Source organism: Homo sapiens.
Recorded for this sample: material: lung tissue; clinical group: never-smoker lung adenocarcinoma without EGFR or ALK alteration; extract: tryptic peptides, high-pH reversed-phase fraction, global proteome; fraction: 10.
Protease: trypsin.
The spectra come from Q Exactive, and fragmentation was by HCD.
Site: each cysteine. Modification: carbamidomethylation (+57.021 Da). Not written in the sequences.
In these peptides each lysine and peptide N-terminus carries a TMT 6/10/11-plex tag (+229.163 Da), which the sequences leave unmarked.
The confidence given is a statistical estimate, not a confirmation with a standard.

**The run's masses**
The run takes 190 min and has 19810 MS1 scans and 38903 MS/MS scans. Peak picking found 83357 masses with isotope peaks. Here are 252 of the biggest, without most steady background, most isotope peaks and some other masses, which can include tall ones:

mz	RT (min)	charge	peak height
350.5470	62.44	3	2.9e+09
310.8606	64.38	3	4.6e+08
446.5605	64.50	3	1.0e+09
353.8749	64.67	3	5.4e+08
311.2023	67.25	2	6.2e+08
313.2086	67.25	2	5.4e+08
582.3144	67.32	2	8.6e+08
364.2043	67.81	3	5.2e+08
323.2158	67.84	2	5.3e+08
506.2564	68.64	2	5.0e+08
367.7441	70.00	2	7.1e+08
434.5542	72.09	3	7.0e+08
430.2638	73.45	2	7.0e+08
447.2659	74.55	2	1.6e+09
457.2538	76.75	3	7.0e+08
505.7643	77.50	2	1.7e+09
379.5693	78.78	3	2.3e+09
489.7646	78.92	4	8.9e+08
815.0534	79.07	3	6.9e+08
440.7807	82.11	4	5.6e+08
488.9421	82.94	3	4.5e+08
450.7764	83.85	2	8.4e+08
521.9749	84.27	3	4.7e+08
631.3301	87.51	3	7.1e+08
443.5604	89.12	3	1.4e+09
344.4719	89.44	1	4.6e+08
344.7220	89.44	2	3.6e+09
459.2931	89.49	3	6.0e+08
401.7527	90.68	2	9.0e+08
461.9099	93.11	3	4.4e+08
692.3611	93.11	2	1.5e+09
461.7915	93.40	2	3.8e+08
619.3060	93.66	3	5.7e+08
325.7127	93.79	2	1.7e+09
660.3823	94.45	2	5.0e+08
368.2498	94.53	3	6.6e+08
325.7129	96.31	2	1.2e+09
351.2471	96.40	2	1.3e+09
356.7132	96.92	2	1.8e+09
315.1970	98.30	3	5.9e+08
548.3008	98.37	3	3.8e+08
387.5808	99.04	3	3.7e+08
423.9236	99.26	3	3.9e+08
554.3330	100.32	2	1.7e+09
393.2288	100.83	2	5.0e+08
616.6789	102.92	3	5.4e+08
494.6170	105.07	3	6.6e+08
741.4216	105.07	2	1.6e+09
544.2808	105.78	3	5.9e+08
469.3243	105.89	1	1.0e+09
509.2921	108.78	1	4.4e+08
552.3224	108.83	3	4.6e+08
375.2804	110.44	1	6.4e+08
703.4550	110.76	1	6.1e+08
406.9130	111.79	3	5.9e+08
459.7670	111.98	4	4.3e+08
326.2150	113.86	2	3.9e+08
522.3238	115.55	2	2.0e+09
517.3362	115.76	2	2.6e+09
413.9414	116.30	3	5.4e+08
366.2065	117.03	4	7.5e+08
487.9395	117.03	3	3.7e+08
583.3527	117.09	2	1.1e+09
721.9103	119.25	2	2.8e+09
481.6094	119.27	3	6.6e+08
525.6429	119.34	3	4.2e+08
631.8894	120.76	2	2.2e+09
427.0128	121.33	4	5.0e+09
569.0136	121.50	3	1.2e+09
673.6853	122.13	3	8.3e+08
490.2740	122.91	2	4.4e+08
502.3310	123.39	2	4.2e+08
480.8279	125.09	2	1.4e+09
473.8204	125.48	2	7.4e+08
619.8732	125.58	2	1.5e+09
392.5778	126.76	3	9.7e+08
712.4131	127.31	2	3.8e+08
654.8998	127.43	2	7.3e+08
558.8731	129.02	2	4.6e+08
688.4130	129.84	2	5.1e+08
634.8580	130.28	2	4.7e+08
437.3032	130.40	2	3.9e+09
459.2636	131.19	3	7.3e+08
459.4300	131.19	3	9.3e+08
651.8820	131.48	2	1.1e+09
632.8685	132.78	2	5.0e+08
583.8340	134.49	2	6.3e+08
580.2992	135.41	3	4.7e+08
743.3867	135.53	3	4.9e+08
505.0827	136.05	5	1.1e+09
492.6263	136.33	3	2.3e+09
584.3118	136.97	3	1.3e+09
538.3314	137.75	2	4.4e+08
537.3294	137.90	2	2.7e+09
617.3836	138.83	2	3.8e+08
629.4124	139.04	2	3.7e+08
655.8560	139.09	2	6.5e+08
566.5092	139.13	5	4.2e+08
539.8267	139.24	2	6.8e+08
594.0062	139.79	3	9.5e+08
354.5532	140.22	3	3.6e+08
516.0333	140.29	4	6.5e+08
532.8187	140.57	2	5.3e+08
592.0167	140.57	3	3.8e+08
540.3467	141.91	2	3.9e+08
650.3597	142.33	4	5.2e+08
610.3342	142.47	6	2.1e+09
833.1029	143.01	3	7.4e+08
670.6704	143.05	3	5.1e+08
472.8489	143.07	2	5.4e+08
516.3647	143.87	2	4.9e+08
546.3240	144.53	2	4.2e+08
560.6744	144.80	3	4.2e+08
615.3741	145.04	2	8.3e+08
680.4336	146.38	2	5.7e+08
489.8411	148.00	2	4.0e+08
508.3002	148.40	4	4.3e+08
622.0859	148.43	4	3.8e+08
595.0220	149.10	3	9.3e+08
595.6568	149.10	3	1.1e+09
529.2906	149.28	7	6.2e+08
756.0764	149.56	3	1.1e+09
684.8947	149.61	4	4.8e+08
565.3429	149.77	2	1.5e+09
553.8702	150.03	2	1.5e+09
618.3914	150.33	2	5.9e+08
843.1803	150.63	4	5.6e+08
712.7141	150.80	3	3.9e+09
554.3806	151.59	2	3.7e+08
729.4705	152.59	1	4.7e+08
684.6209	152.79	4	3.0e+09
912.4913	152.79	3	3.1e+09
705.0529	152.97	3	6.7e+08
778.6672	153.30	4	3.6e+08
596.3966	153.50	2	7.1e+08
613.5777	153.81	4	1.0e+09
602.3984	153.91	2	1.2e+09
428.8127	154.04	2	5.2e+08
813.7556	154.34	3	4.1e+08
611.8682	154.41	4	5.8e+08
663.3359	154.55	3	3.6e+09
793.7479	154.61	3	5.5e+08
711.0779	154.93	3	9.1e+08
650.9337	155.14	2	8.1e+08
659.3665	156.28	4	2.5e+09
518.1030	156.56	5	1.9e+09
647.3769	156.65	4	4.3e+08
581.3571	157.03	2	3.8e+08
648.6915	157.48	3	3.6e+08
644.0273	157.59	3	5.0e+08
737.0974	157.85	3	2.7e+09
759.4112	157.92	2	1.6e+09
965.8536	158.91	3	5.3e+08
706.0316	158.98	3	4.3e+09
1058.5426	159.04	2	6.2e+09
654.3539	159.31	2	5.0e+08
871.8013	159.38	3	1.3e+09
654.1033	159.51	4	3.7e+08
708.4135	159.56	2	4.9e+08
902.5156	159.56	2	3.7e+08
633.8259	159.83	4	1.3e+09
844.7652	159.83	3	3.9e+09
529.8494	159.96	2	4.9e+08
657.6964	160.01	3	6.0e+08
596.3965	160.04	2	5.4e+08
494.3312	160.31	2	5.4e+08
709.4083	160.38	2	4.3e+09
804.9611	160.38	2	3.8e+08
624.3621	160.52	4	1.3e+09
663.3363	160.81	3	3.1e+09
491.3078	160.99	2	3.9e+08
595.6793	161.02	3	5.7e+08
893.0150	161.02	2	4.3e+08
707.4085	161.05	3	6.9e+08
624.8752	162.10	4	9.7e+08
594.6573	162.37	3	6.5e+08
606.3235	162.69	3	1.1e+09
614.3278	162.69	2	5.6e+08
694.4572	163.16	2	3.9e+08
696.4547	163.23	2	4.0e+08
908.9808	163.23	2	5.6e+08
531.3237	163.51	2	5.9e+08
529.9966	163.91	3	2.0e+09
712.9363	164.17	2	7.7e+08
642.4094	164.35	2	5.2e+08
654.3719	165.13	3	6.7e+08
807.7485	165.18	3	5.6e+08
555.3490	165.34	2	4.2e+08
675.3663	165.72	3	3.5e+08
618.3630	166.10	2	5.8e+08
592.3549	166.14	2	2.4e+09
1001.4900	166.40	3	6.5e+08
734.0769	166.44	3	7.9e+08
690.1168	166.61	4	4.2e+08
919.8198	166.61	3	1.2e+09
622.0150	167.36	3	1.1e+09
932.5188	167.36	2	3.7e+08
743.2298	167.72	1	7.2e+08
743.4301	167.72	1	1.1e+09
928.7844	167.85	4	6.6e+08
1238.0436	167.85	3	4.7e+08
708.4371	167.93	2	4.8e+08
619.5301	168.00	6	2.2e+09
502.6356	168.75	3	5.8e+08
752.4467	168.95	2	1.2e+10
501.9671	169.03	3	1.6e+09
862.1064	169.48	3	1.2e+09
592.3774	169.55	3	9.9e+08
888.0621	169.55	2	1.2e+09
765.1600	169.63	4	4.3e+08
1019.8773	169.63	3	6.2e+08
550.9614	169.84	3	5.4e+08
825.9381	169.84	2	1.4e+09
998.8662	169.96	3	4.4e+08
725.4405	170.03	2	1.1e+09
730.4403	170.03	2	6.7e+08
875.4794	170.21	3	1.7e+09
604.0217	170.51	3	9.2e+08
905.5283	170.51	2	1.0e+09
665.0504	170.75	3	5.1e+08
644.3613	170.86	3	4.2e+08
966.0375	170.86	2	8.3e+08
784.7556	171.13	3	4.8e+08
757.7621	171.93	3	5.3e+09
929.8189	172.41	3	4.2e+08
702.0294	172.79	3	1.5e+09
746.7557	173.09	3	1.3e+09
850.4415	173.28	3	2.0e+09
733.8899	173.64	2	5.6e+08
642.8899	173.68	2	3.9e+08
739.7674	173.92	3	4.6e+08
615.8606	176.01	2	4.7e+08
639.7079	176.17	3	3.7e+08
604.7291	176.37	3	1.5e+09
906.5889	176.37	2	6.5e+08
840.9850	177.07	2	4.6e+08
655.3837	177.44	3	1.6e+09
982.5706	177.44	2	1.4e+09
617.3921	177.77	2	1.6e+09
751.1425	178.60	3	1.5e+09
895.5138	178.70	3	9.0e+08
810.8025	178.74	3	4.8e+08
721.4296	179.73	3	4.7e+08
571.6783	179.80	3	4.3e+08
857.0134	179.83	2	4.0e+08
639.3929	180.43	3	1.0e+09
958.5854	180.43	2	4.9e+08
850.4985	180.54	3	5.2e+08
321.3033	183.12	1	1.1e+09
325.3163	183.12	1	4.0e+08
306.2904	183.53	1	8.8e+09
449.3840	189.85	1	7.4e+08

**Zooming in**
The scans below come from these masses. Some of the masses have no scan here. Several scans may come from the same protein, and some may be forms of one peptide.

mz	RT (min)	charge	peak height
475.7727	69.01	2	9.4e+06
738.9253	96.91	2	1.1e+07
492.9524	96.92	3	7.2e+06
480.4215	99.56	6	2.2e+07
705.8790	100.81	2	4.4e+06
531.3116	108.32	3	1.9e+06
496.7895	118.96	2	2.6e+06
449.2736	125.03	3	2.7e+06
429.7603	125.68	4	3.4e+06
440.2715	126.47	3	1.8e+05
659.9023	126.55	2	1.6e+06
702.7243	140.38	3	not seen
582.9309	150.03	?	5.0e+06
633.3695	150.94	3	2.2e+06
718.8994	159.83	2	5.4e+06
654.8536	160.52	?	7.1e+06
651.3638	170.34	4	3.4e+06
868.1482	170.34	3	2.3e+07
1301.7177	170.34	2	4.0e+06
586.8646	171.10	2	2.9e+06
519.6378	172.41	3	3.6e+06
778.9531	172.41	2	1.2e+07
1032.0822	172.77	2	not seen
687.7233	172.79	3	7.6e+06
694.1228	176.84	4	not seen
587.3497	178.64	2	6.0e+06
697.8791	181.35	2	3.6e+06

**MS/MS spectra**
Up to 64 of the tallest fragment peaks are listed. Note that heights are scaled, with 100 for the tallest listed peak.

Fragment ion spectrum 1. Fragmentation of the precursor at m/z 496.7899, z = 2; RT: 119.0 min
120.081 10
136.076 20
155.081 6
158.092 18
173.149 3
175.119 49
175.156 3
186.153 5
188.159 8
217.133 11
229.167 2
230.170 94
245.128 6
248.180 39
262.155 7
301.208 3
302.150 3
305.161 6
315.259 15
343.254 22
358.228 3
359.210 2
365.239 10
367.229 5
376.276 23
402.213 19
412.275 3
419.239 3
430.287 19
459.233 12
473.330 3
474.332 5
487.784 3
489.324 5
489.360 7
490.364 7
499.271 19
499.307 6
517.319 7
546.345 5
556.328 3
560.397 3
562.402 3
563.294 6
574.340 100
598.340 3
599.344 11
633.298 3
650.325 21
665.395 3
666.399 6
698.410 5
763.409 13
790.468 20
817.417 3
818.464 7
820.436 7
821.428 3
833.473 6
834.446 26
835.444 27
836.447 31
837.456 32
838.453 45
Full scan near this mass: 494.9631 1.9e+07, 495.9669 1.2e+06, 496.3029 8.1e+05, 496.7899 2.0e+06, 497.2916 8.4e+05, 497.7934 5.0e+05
Marked peaks: immonium F = 120.081; y1-NH3 = 158.092; y1 = 175.119; cleaved tag = 230.170; internal GPF = 302.150; y2-NH3 = 305.161; a1 = 315.259; b1 = 343.254; y3-NH3 = 402.213; b2-H2O = 412.275; y3 = 419.239; b2 = 430.287; y4-NH3 = 459.233; precursor-H2O++ = 487.784; a3 = 489.324; b3-H2O = 499.307; b3 = 517.319; a4 = 546.345; b4-H2O = 556.328; y5 = 563.294; b4 = 574.340; y6-NH3 = 633.298; y6 = 650.325; a6 = 790.468; b6 = 818.464
Ranking:
#1 LSSGPFR	0.98

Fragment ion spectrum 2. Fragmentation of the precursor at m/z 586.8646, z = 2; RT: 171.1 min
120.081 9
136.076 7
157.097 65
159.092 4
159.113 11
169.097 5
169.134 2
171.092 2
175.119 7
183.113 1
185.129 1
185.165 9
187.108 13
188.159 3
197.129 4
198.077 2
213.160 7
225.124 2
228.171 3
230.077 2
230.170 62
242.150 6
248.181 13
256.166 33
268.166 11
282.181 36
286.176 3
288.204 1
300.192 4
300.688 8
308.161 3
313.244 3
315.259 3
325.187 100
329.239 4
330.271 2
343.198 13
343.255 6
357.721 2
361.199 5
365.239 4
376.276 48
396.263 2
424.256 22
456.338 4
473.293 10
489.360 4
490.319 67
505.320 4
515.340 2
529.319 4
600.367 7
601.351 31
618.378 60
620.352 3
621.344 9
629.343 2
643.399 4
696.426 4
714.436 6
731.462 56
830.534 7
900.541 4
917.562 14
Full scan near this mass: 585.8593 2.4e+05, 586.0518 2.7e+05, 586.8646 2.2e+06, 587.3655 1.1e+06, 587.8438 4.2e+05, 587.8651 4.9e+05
Marked peaks: none
Ranking: unassigned

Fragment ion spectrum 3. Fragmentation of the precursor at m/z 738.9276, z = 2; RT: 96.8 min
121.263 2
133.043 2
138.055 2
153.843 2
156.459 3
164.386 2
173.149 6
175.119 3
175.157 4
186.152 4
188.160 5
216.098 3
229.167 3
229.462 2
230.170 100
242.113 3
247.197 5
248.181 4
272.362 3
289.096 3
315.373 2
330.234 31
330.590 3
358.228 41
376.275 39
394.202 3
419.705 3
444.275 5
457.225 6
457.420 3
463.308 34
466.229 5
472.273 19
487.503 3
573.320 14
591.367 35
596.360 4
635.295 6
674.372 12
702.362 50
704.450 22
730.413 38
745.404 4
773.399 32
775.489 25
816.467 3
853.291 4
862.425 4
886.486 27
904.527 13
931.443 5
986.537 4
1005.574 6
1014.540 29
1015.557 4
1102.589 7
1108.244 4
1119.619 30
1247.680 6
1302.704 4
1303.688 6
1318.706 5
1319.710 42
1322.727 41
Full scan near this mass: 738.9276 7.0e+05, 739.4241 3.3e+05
Marked peaks: internal NT = 216.098; cleaved tag = 230.170; a1 = 330.234; b1 = 358.228; y1 = 376.275; a2 = 444.275; y2 = 463.308; b2 = 472.273; b3 = 573.320; y3 = 591.367; b4 = 702.362; y4 = 704.450; precursor-NH3++ = 730.413; a5 = 745.404; b5 = 773.399; y5 = 775.489; b6 = 886.486; y6 = 904.527; y7 = 1005.574; b7 = 1014.540; y8-NH3 = 1102.589; y8 = 1119.619
Ranking:
#1 QNTEALQSK	0.99

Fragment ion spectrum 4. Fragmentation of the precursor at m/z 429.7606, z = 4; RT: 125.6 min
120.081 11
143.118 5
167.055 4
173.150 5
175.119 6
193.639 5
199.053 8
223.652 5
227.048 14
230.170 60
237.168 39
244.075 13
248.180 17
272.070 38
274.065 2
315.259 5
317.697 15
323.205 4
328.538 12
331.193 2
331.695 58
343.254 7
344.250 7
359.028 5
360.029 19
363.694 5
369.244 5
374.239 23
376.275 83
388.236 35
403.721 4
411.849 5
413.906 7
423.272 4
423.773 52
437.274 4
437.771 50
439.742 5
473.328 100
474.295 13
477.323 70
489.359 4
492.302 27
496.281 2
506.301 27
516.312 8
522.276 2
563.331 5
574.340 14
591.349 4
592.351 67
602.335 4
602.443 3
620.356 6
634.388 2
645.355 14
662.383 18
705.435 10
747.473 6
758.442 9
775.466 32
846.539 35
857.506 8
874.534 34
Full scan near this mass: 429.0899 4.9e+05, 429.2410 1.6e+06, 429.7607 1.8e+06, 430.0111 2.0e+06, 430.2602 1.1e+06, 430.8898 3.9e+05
Marked peaks: immonium F = 120.081; b1++ = 193.639; cleaved tag = 230.170; b3++ = 331.695; y1 = 376.275; b4++ = 388.236; b8+++ = 413.906; b5++ = 437.771; y2 = 477.323; b6++ = 506.301; b2-NH3 = 516.312; y3-H2O = 574.340; y3 = 592.351; b8++ = 620.356; a3 = 634.388; b3-NH3 = 645.355; b3 = 662.383; y4 = 705.435; a4 = 747.473; b4-NH3 = 758.442; b4 = 775.466; a5 = 846.539; b5-NH3 = 857.506; b5 = 874.534
Ranking:
#1 RFELVHIDTK	0.99

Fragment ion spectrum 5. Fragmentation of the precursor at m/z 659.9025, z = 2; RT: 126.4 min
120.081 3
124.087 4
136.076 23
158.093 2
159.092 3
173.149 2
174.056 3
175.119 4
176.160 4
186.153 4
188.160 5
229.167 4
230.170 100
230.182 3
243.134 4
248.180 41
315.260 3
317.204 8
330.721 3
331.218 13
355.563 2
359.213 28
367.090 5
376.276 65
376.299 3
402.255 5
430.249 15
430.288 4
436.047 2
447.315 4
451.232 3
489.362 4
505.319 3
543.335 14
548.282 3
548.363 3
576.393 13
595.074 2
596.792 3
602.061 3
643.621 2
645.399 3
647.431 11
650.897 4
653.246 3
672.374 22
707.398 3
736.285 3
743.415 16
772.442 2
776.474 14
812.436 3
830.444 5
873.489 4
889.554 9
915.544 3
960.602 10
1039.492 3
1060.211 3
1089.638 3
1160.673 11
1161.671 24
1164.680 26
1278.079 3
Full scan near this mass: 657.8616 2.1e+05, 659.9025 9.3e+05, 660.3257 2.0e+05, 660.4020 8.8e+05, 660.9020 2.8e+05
Marked peaks: cleaved tag = 230.170; internal LE = 243.134; a1 = 331.218; b1 = 359.213; y1 = 376.276; a2 = 402.255; b2 = 430.249; y2 = 489.362; b3 = 543.335; y3 = 576.393; y4 = 647.431; precursor-H2O++ = 650.897; b4 = 672.374; b5 = 743.415; y5 = 776.474; b6-H2O = 812.436; b6 = 830.444; y6 = 889.554; y7 = 960.602
Ranking:
#1 EALEASIK	0.99

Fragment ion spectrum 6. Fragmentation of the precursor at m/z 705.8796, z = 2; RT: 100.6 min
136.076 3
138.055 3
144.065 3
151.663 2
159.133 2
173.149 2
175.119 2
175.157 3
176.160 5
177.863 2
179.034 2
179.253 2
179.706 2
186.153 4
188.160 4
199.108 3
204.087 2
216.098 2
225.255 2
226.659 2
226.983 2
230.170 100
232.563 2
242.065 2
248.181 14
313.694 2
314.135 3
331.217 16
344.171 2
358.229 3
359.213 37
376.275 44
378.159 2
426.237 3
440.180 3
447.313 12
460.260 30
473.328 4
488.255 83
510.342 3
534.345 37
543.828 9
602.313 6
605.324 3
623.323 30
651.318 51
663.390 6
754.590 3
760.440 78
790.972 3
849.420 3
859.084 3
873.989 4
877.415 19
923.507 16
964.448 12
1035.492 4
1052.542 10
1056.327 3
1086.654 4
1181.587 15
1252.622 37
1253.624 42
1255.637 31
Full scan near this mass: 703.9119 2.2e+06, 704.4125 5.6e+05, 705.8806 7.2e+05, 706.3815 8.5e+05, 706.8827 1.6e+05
Marked peaks: immonium Y = 136.076; cleaved tag = 230.170; internal PES = 314.135; a1 = 331.217; b1 = 359.213; y1 = 376.275; y2 = 447.313; a2 = 460.260; b2 = 488.255; y3 = 534.345; a3 = 623.323; b3 = 651.318; y4 = 663.390; y5 = 760.440; a5 = 849.420; b5 = 877.415; y6 = 923.507; b6 = 964.448; b7 = 1035.492; y7 = 1052.542
Ranking:
#1 EEYPESAK	0.99

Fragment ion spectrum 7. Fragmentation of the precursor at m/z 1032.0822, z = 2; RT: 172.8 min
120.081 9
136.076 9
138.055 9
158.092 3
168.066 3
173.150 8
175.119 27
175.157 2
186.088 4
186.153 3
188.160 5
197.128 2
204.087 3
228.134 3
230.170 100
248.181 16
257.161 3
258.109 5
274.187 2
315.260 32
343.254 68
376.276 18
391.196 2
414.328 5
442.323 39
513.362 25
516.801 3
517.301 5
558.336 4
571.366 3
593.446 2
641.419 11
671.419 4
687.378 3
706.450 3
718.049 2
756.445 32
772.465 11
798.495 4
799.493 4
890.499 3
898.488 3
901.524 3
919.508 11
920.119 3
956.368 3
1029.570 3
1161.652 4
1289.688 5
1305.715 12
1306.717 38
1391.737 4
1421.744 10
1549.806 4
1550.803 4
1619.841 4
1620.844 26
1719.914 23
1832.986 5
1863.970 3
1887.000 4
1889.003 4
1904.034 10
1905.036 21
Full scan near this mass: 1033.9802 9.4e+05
Marked peaks: immonium Y = 136.076; y1-NH3 = 158.092; y1 = 175.119; internal GQ = 186.088; internal QV = 228.134; cleaved tag = 230.170; y2-NH3 = 257.161; internal QE = 258.109; y2 = 274.187; a1 = 315.260; b1 = 343.254; a2 = 414.328; b2 = 442.323; b3 = 513.362; y5 = 558.336; b4 = 641.419; y6 = 671.419; b5 = 756.445; y7 = 772.465; b6 = 919.508; y9 = 1029.570; b9 = 1289.688; y11 = 1305.715; y11 isotope = 1306.717; y14 = 1619.841; y14 isotope = 1620.844
Ranking:
#1 LVAQDYLQETLGQVVR with an M+2 precursor	0.95

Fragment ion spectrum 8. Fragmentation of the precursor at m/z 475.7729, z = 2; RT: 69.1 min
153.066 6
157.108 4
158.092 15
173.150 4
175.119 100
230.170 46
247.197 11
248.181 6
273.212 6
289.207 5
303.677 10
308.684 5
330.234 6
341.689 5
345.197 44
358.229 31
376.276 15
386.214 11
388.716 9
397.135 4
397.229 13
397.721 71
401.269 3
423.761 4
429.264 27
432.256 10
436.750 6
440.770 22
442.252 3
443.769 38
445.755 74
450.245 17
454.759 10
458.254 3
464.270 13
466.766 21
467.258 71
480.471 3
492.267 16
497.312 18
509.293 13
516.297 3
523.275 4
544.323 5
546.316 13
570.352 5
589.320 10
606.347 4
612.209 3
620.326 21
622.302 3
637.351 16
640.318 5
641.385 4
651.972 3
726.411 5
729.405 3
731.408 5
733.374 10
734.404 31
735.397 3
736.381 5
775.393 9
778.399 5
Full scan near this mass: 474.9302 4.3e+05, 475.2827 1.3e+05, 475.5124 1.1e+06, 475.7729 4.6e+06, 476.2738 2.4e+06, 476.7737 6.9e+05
Marked peaks: none
Ranking: none found

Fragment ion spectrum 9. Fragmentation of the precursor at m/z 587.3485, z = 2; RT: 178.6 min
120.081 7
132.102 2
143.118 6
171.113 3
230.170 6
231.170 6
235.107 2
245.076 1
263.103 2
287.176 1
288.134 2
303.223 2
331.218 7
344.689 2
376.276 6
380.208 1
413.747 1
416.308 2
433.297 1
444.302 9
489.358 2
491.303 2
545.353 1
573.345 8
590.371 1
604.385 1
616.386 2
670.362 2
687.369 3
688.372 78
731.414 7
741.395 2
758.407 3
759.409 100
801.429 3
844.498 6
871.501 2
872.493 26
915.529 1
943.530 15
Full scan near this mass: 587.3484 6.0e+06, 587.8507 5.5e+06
Marked peaks: y1 = 132.102; internal AV-CO = 143.118; internal AV = 171.113; cleaved tag = 230.170; y2 = 231.170; internal ED = 245.076; a1 = 303.223; b1 = 331.218; a2 = 416.308; b2 = 444.302; a3 = 545.353; b3 = 573.345; b4-H2O = 670.362; b4 = 688.372; a5 = 731.414; b5-H2O = 741.395; b5 = 759.409; a6 = 844.498; b6 = 872.493; a7 = 915.529; b7 = 943.530
Ranking:
#1 TIEDAIAVL	0.99

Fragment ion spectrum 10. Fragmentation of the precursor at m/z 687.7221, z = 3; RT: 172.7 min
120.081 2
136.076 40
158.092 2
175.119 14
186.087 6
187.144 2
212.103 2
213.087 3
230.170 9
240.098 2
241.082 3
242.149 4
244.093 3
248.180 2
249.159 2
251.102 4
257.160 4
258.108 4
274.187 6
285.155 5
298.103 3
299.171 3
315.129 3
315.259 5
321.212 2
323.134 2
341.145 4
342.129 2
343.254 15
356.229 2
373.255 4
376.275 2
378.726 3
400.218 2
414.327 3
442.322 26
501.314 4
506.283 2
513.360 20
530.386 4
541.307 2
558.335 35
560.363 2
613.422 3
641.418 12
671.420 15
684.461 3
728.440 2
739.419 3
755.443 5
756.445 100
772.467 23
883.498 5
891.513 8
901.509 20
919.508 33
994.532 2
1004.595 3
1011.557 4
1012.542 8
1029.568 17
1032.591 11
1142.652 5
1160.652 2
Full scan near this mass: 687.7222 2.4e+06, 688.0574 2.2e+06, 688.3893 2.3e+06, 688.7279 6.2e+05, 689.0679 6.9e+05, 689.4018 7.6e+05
Marked peaks: immonium Y = 136.076; y1-NH3 = 158.092; y1 = 175.119; internal GQ = 186.087; cleaved tag = 230.170; internal QE-H2O = 240.098; internal LQ = 242.149; internal QD = 244.093; y2-NH3 = 257.160; internal QE = 258.108; y2 = 274.187; internal GQV = 285.155; internal VAQ = 299.171; internal AQD = 315.129; a1 = 315.259; b1 = 343.254; y3-NH3 = 356.229; y3 = 373.255; internal TLGQ = 400.218; a2 = 414.327; b2 = 442.322; y4 = 501.314; y9-H2O++ = 506.283; b3 = 513.360; y5-NH3 = 541.307; y5 = 558.335; a4 = 613.422; b4 = 641.418; y6 = 671.420; b5-NH3 = 739.419; y7-NH3 = 755.443; b5 = 756.445; y7 = 772.467; y8-H2O = 883.498; a6 = 891.513; y8 = 901.509; b6 = 919.508; a7 = 1004.595; y9-H2O = 1011.557; y9-NH3 = 1012.542; y9 = 1029.568; b7 = 1032.591; y10 = 1142.652; b8 = 1160.652
Ranking:
#1 LVAQDYLQETLGQVVR	0.99

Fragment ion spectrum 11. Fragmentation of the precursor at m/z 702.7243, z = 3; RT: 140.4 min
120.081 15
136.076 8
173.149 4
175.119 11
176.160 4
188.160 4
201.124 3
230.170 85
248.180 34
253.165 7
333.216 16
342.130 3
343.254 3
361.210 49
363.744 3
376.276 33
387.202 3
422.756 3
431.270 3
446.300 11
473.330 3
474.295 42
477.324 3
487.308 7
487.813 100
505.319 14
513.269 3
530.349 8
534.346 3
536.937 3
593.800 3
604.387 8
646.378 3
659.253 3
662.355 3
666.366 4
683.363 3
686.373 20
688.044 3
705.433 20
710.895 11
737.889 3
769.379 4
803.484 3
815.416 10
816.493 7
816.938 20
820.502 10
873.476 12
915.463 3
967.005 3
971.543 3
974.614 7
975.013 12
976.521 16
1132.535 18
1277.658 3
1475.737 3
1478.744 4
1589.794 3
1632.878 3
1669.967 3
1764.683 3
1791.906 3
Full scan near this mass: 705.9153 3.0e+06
Marked peaks: internal TV = 201.124; cleaved tag = 230.170; y2++ = 253.165; a1 = 333.216; internal PDE = 342.130; b1 = 361.210; y1 = 376.276; y5-NH3++ = 422.756; y5++ = 431.270; a2 = 446.300; b2 = 474.295; y2-H2O = 487.308; y6++ = 487.813; y2 = 505.319; y3 = 604.387; y9++ = 646.378; internal PDETTD = 659.253; b4 = 686.373; y4 = 705.433; y10++ = 710.895; b5 = 815.416; y12++ = 816.938; y13++ = 873.476; y6 = 974.614; b8 = 1132.535
Ranking:
#1 MLPDETTDLRTVEK	0.99

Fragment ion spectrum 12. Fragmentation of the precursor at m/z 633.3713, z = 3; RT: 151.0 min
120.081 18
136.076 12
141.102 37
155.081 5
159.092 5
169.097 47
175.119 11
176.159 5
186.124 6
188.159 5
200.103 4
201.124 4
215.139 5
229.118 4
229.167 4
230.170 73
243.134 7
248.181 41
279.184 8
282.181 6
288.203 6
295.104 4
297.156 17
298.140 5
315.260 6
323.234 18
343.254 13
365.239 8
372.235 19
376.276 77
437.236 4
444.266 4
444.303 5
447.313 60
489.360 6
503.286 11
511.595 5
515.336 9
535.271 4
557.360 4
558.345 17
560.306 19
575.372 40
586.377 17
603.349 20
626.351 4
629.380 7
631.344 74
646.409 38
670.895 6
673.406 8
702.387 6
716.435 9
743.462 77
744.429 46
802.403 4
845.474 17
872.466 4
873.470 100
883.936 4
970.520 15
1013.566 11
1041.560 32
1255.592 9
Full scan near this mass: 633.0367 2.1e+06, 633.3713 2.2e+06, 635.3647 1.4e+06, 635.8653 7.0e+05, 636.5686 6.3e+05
Marked peaks: internal PA-CO = 141.102; internal PA = 169.097; internal AQ = 200.103; internal LE-CO = 215.139; cleaved tag = 230.170; internal LE = 243.134; internal PAL = 282.181; internal PAQ = 297.156; internal EPA = 298.140; a1 = 315.260; b1 = 343.254; y5++ = 372.235; y1 = 376.276; y2 = 447.313; b2 = 503.286; y3-H2O = 557.360; y3-NH3 = 558.345; b3 = 560.306; y3 = 575.372; a4 = 603.349; y4-NH3 = 629.380; b4 = 631.344; y4 = 646.409; a5 = 716.435; y5 = 743.462; b5 = 744.429; a6 = 845.474; b6 = 873.470; b7 = 970.520; a8 = 1013.566; b8 = 1041.560
Ranking:
#1 LCGALEPALPAQAK with an M+1 precursor	0.99

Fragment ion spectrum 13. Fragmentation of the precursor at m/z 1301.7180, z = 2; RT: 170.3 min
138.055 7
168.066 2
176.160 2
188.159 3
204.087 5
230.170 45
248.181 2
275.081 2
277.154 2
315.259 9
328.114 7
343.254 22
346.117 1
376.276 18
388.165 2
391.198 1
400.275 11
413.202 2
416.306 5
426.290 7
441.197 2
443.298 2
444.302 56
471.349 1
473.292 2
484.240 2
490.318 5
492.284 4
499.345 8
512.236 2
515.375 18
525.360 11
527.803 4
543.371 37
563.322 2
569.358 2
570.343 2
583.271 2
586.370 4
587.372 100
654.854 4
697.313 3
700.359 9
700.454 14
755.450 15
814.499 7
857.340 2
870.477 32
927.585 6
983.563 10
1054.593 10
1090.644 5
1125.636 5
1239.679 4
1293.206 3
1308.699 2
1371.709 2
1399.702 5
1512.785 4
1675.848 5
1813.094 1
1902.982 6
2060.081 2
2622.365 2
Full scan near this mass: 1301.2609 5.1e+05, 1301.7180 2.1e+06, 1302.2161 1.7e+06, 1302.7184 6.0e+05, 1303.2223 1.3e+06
Marked peaks: cleaved tag = 230.170; internal NC = 275.081; internal IY = 277.154; a1 = 315.259; internal PDD = 328.114; b1 = 343.254; internal ANC = 346.117; y1 = 376.276; internal NCI = 388.165; internal YLN = 391.198; internal TVPD = 413.202; a2 = 416.306; b2-H2O = 426.290; internal PDDI = 441.197; b2 = 444.302; y2-NH3 = 473.292; y2 = 490.318; internal PDDIA = 512.236; a3 = 515.375; b3-H2O = 525.360; b3 = 543.371; y3-H2O = 569.358; y3-NH3 = 570.343; internal PDDIAA = 583.271; y3 = 587.372; y4 = 700.454; b5 = 755.450; y5 = 814.499; b6 = 870.477; y6 = 927.585; b7 = 983.563; b8 = 1054.593; y7 = 1090.644; b9 = 1125.636; b10 = 1239.679; precursor-NH3++ = 1293.206; a11 = 1371.709; b11 = 1399.702; b12 = 1512.785; b13 = 1675.848; b15 = 1902.982; y16 = 2060.081
Ranking:
#1 LTVPDDIAANCIYLNIPNK	0.99

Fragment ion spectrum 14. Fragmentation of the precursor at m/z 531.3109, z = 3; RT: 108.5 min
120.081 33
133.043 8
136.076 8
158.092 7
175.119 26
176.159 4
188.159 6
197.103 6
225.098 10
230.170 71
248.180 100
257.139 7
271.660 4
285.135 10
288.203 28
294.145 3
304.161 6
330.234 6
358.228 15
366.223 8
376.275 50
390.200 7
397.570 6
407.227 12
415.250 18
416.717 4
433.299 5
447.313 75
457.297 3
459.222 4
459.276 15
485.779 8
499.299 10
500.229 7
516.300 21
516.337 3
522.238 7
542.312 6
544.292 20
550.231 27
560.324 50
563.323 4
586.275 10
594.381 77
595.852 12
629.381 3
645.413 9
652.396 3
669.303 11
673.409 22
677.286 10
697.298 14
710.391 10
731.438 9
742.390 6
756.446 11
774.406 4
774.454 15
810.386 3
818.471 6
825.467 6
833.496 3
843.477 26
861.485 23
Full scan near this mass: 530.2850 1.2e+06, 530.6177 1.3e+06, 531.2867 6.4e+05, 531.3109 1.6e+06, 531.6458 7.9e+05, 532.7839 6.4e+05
Marked peaks: immonium F = 120.081; internal SH-CO = 197.103; internal SH = 225.098; cleaved tag = 230.170; internal HF-CO = 257.139; internal HF = 285.135; a1 = 330.234; b1 = 358.228; y4++ = 366.223; y1 = 376.275; y2 = 447.313; b2 = 459.276; b3-H2O = 542.312; b3 = 560.324; y3 = 594.381; a4 = 645.413; b4 = 673.409; y4 = 731.438; b5-H2O = 756.446; b5 = 774.454; y5 = 818.471; a6 = 833.496; b6-H2O = 843.477; b6 = 861.485
Ranking:
#1 QTTITSHFAK	0.99

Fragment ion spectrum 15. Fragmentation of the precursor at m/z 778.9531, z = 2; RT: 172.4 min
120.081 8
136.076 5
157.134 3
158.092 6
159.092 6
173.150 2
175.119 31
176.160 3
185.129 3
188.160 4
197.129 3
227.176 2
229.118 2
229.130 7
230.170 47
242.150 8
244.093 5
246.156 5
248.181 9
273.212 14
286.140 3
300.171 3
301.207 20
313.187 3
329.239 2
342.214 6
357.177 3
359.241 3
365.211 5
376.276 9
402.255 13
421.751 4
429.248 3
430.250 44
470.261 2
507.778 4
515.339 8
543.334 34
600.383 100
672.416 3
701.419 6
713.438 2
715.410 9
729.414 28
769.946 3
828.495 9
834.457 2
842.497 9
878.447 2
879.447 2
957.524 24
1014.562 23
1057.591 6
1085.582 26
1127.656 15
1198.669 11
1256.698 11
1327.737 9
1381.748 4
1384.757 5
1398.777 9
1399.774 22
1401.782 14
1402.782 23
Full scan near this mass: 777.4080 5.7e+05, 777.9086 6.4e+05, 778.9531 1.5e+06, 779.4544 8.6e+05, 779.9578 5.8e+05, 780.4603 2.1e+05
Marked peaks: internal AL-CO = 157.134; y1-NH3 = 158.092; immonium W = 159.092; y1 = 175.119; internal AL = 185.129; internal LL = 227.176; internal LD = 229.118; y2-NH3 = 229.130; cleaved tag = 230.170; internal GAL = 242.150; internal DGA = 244.093; y2 = 246.156; a1 = 273.212; internal LDG = 286.140; internal LW = 300.171; b1 = 301.207; y3-NH3 = 342.214; internal LDGA = 357.177; y3 = 359.241; a2 = 402.255; b2 = 430.250; a3 = 515.339; b3 = 543.334; y6 = 600.383; a4 = 701.419; y7 = 715.410; b4 = 729.414; precursor-H2O++ = 769.946; y8 = 828.495; b5 = 842.497; b6 = 957.524; a8 = 1057.591; b8 = 1085.582; y10 = 1127.656; b9 = 1198.669; y11 = 1256.698
Ranking:
#1 AELWLDGALLAR	0.99

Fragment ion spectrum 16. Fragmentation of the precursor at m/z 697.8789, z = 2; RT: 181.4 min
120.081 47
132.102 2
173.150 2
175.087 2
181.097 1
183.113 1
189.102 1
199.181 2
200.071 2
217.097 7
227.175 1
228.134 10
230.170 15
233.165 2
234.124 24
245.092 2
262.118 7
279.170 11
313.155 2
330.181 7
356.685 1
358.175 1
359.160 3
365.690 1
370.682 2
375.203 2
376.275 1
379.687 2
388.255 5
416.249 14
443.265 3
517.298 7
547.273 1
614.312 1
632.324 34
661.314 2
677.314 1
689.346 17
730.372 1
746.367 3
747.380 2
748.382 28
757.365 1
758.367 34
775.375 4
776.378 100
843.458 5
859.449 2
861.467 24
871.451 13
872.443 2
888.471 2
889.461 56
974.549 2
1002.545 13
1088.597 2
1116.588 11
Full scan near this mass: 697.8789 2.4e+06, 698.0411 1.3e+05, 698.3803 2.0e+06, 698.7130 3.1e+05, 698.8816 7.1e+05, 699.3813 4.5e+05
Marked peaks: immonium F = 120.081; y1 = 132.102; internal II-CO = 199.181; internal II = 227.175; internal IN = 228.134; cleaved tag = 230.170; internal NF-CO = 234.124; internal NF = 262.118; y2 = 279.170; y3-H2O = 375.203; a1 = 388.255; b1 = 416.249; b2 = 517.298; b3-H2O = 614.312; b3 = 632.324; b4 = 689.346; a5 = 748.382; b5-H2O = 758.367; b5 = 776.378; a6 = 861.467; b6-H2O = 871.451; b6 = 889.461; a7 = 974.549; b7 = 1002.545; a8 = 1088.597; b8 = 1116.588
Ranking:
#1 WTDGSIINFI	0.99

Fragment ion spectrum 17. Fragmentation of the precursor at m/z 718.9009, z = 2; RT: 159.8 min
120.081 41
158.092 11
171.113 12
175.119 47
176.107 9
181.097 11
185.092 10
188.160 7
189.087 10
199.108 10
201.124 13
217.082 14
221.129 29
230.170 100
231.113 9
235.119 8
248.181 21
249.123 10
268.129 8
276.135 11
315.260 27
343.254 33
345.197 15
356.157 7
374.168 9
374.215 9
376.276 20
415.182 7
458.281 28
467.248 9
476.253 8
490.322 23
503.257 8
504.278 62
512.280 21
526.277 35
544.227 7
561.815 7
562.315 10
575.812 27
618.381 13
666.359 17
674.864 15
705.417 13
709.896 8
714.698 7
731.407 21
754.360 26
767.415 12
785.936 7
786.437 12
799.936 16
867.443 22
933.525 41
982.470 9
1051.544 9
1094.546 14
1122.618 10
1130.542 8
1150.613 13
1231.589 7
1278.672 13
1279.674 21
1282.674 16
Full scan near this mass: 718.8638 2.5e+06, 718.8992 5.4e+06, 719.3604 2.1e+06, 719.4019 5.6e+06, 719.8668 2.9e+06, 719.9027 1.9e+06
Marked peaks: immonium F = 120.081; y1-NH3 = 158.092; y1 = 175.119; cleaved tag = 230.170; a1 = 315.260; b1 = 343.254; y3-NH3 = 374.168; internal FQSL = 476.253; b2 = 490.322; y4 = 504.278; b3 = 618.381; b4 = 705.417; precursor-H2O++ = 709.896; b6 = 933.525; y9 = 1094.546
Ranking:
#1 LFQSLDISER	0.99

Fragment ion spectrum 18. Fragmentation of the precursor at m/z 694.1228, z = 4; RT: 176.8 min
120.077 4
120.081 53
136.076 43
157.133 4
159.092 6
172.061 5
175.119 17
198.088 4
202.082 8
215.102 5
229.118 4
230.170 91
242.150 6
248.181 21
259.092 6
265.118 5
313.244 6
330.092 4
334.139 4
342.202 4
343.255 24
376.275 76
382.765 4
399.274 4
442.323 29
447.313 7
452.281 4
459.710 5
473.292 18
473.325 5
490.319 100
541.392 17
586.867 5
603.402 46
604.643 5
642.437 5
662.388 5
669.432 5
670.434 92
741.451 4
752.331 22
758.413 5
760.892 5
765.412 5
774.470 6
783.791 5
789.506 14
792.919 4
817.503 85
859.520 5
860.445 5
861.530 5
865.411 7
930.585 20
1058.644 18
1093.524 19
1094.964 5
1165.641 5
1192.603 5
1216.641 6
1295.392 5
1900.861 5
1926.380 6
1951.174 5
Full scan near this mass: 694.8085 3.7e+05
Marked peaks: immonium F = 120.081; immonium Y = 136.076; internal SN = 202.082; internal VE = 229.118; cleaved tag = 230.170; internal LQ = 242.150; internal TY = 265.118; internal DLI = 342.202; b1 = 343.255; y1 = 376.275; b2 = 442.323; y2-NH3 = 473.292; y2 = 490.319; b3 = 541.392; y3 = 603.402; a4 = 642.437; b4 = 670.434; a5 = 789.506; b5 = 817.503; b6 = 930.585; b7 = 1058.644
Ranking:
#1 IVVEFLQSNSDSTYEDLINK with an M+1 precursor	0.95

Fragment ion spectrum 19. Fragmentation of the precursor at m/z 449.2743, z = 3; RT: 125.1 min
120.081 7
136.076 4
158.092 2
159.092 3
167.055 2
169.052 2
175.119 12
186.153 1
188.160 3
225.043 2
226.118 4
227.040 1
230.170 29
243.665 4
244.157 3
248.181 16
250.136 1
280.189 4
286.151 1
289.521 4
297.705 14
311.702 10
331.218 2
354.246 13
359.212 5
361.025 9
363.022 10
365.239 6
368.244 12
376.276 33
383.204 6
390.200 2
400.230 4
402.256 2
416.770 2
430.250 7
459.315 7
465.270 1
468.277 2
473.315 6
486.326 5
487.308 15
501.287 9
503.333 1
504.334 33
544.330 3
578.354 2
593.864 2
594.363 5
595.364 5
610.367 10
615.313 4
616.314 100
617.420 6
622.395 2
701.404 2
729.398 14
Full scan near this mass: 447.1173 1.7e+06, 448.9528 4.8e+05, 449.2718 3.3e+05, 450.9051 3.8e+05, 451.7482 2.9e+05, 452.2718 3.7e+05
Marked peaks: cleaved tag = 230.170; y2-NH3++ = 244.157; a1 = 331.218; b1 = 359.212; y1 = 376.276; a2 = 402.256; b2 = 430.250; y2-H2O = 486.326; y2-NH3 = 487.308; b3 = 501.287; y2 = 504.334; b4 = 616.314; y3 = 617.420; a5 = 701.404; b5 = 729.398
Ranking:
#1 EAADIIQK	0.99

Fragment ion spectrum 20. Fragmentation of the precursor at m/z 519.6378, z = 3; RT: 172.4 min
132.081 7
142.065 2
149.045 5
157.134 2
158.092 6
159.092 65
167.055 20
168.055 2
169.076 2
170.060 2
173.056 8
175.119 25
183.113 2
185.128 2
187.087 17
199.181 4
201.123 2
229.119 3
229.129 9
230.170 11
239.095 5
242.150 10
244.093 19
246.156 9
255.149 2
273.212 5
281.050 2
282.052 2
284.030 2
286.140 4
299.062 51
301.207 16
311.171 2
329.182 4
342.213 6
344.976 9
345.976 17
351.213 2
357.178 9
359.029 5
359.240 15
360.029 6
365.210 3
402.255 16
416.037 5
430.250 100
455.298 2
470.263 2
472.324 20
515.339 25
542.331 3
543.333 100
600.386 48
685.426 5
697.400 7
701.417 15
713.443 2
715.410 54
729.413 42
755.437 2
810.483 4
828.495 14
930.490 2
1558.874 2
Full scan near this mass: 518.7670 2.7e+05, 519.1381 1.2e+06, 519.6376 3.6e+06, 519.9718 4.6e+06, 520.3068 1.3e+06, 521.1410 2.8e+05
The same neutral mass as scan 15, in a different charge state and at about the same time. Shared peaks include scan 15's b3, b4, y1, y2, y3, y6, y7 and y8.
Marked peaks: internal AL-CO = 157.134; y1-NH3 = 158.092; immonium W = 159.092; internal DG = 173.056; y1 = 175.119; internal AL = 185.128; internal LD-CO = 201.123; internal LD = 229.119; y2-NH3 = 229.129; cleaved tag = 230.170; internal GAL = 242.150; internal DGA = 244.093; y2 = 246.156; a1 = 273.212; internal LDG = 286.140; b1 = 301.207; y3-NH3 = 342.213; internal LDGA = 357.178; y3 = 359.240; a2 = 402.255; b2 = 430.250; y4-NH3 = 455.298; y4 = 472.324; a3 = 515.339; b3 = 543.333; y6 = 600.386; y7-H2O = 697.400; a4 = 701.417; y7 = 715.410; b4 = 729.413; y8-H2O = 810.483; y8 = 828.495
Ranking:
#1 AELWLDGALLAR	0.99

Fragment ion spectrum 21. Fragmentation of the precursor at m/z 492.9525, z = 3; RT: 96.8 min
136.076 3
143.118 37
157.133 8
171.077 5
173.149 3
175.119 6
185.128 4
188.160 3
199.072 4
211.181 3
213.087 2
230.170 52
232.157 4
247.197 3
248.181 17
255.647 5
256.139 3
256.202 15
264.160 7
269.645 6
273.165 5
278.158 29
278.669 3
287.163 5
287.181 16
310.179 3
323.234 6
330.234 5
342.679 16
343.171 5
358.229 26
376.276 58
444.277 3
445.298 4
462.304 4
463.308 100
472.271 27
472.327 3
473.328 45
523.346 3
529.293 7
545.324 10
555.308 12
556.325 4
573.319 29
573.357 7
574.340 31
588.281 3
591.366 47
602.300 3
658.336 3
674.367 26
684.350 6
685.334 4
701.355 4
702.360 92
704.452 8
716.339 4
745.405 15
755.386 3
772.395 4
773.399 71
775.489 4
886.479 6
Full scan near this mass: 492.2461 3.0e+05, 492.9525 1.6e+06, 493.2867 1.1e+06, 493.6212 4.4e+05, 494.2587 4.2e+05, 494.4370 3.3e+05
The same neutral mass as scan 3, in a different charge state and at about the same time. The peaks in common include that scan's b4, b5, b6, y1, y2, y3, y4 and y5.
Marked peaks: internal AL-CO = 157.133; internal AL = 185.128; cleaved tag = 230.170; y2++ = 232.157; y3-H2O++ = 287.181; a1 = 330.234; b1 = 358.229; y1 = 376.276; a2 = 444.277; y2-H2O = 445.298; y2 = 463.308; b2 = 472.271; a3 = 545.324; b3-H2O = 555.308; b3 = 573.319; y3-H2O = 573.357; y3-NH3 = 574.340; y3 = 591.366; a4 = 674.367; b4-H2O = 684.350; b4-NH3 = 685.334; b4 = 702.360; y4 = 704.452; a5 = 745.405; b5-H2O = 755.386; b5 = 773.399; y5 = 775.489; b6 = 886.479
Ranking:
#1 QNTEALQSK	0.99

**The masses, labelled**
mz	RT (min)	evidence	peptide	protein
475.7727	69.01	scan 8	unknown	-
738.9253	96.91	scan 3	QNTEALQSK	DECR1
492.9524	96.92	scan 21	QNTEALQSK	DECR1
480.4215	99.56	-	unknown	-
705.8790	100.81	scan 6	EEYPESAK	DDAH1
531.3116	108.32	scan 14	QTTITSHFAK	DNMT1
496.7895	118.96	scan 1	LSSGPFR	DNMT1
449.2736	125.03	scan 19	EAADIIQK	EXOC5
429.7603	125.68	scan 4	RFELVHIDTK	DAAM1
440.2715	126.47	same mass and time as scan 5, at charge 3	EALEASIK	GCC1
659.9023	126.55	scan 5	EALEASIK	GCC1
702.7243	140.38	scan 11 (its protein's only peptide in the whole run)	MLPDETTDLRTVEK	SERPINB6 (rests on one peptide)
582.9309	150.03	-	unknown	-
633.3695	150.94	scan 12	LCGALEPALPAQAK with an M+1 precursor	RASAL3
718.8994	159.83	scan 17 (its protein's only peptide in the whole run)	LFQSLDISER	TBCK (rests on one peptide)
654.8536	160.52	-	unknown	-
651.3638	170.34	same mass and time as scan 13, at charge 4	LTVPDDIAANCIYLNIPNK	DDAH1
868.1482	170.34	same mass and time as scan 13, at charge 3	LTVPDDIAANCIYLNIPNK	DDAH1
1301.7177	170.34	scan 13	LTVPDDIAANCIYLNIPNK	DDAH1
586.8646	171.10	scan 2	unknown	-
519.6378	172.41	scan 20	AELWLDGALLAR	RASAL3
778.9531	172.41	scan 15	AELWLDGALLAR	RASAL3
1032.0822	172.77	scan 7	LVAQDYLQETLGQVVR with an M+2 precursor	RASAL3
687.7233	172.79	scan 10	LVAQDYLQETLGQVVR	RASAL3
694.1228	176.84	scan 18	IVVEFLQSNSDSTYEDLINK with an M+1 precursor	DNMT1
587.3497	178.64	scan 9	TIEDAIAVL	CCDC124
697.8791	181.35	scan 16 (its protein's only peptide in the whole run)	WTDGSIINFI	MRC2 (rests on one peptide)

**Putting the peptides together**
- Scans 1, 14 and 18: 3 peptides of DNA (cytosine-5)-methyltransferase 1 (DNMT1, P26358). These scans cover residues 164-173, 511-530 and 1357-1363 of its 1616 residues.
- Scans 6 and 13: 2 peptides of N(G),N(G)-dimethylarginine dimethylaminohydrolase 1 (DDAH1, O94760). These scans cover residues 212-230 and 240-247 of its 285 residues.
- Scans 7, 10, 12, 15 and 20: 3 peptides of RAS protein activator like-3 (RASAL3, Q86YV0). These scans cover residues 328-339, 446-459 and 515-530 of its 1011 residues.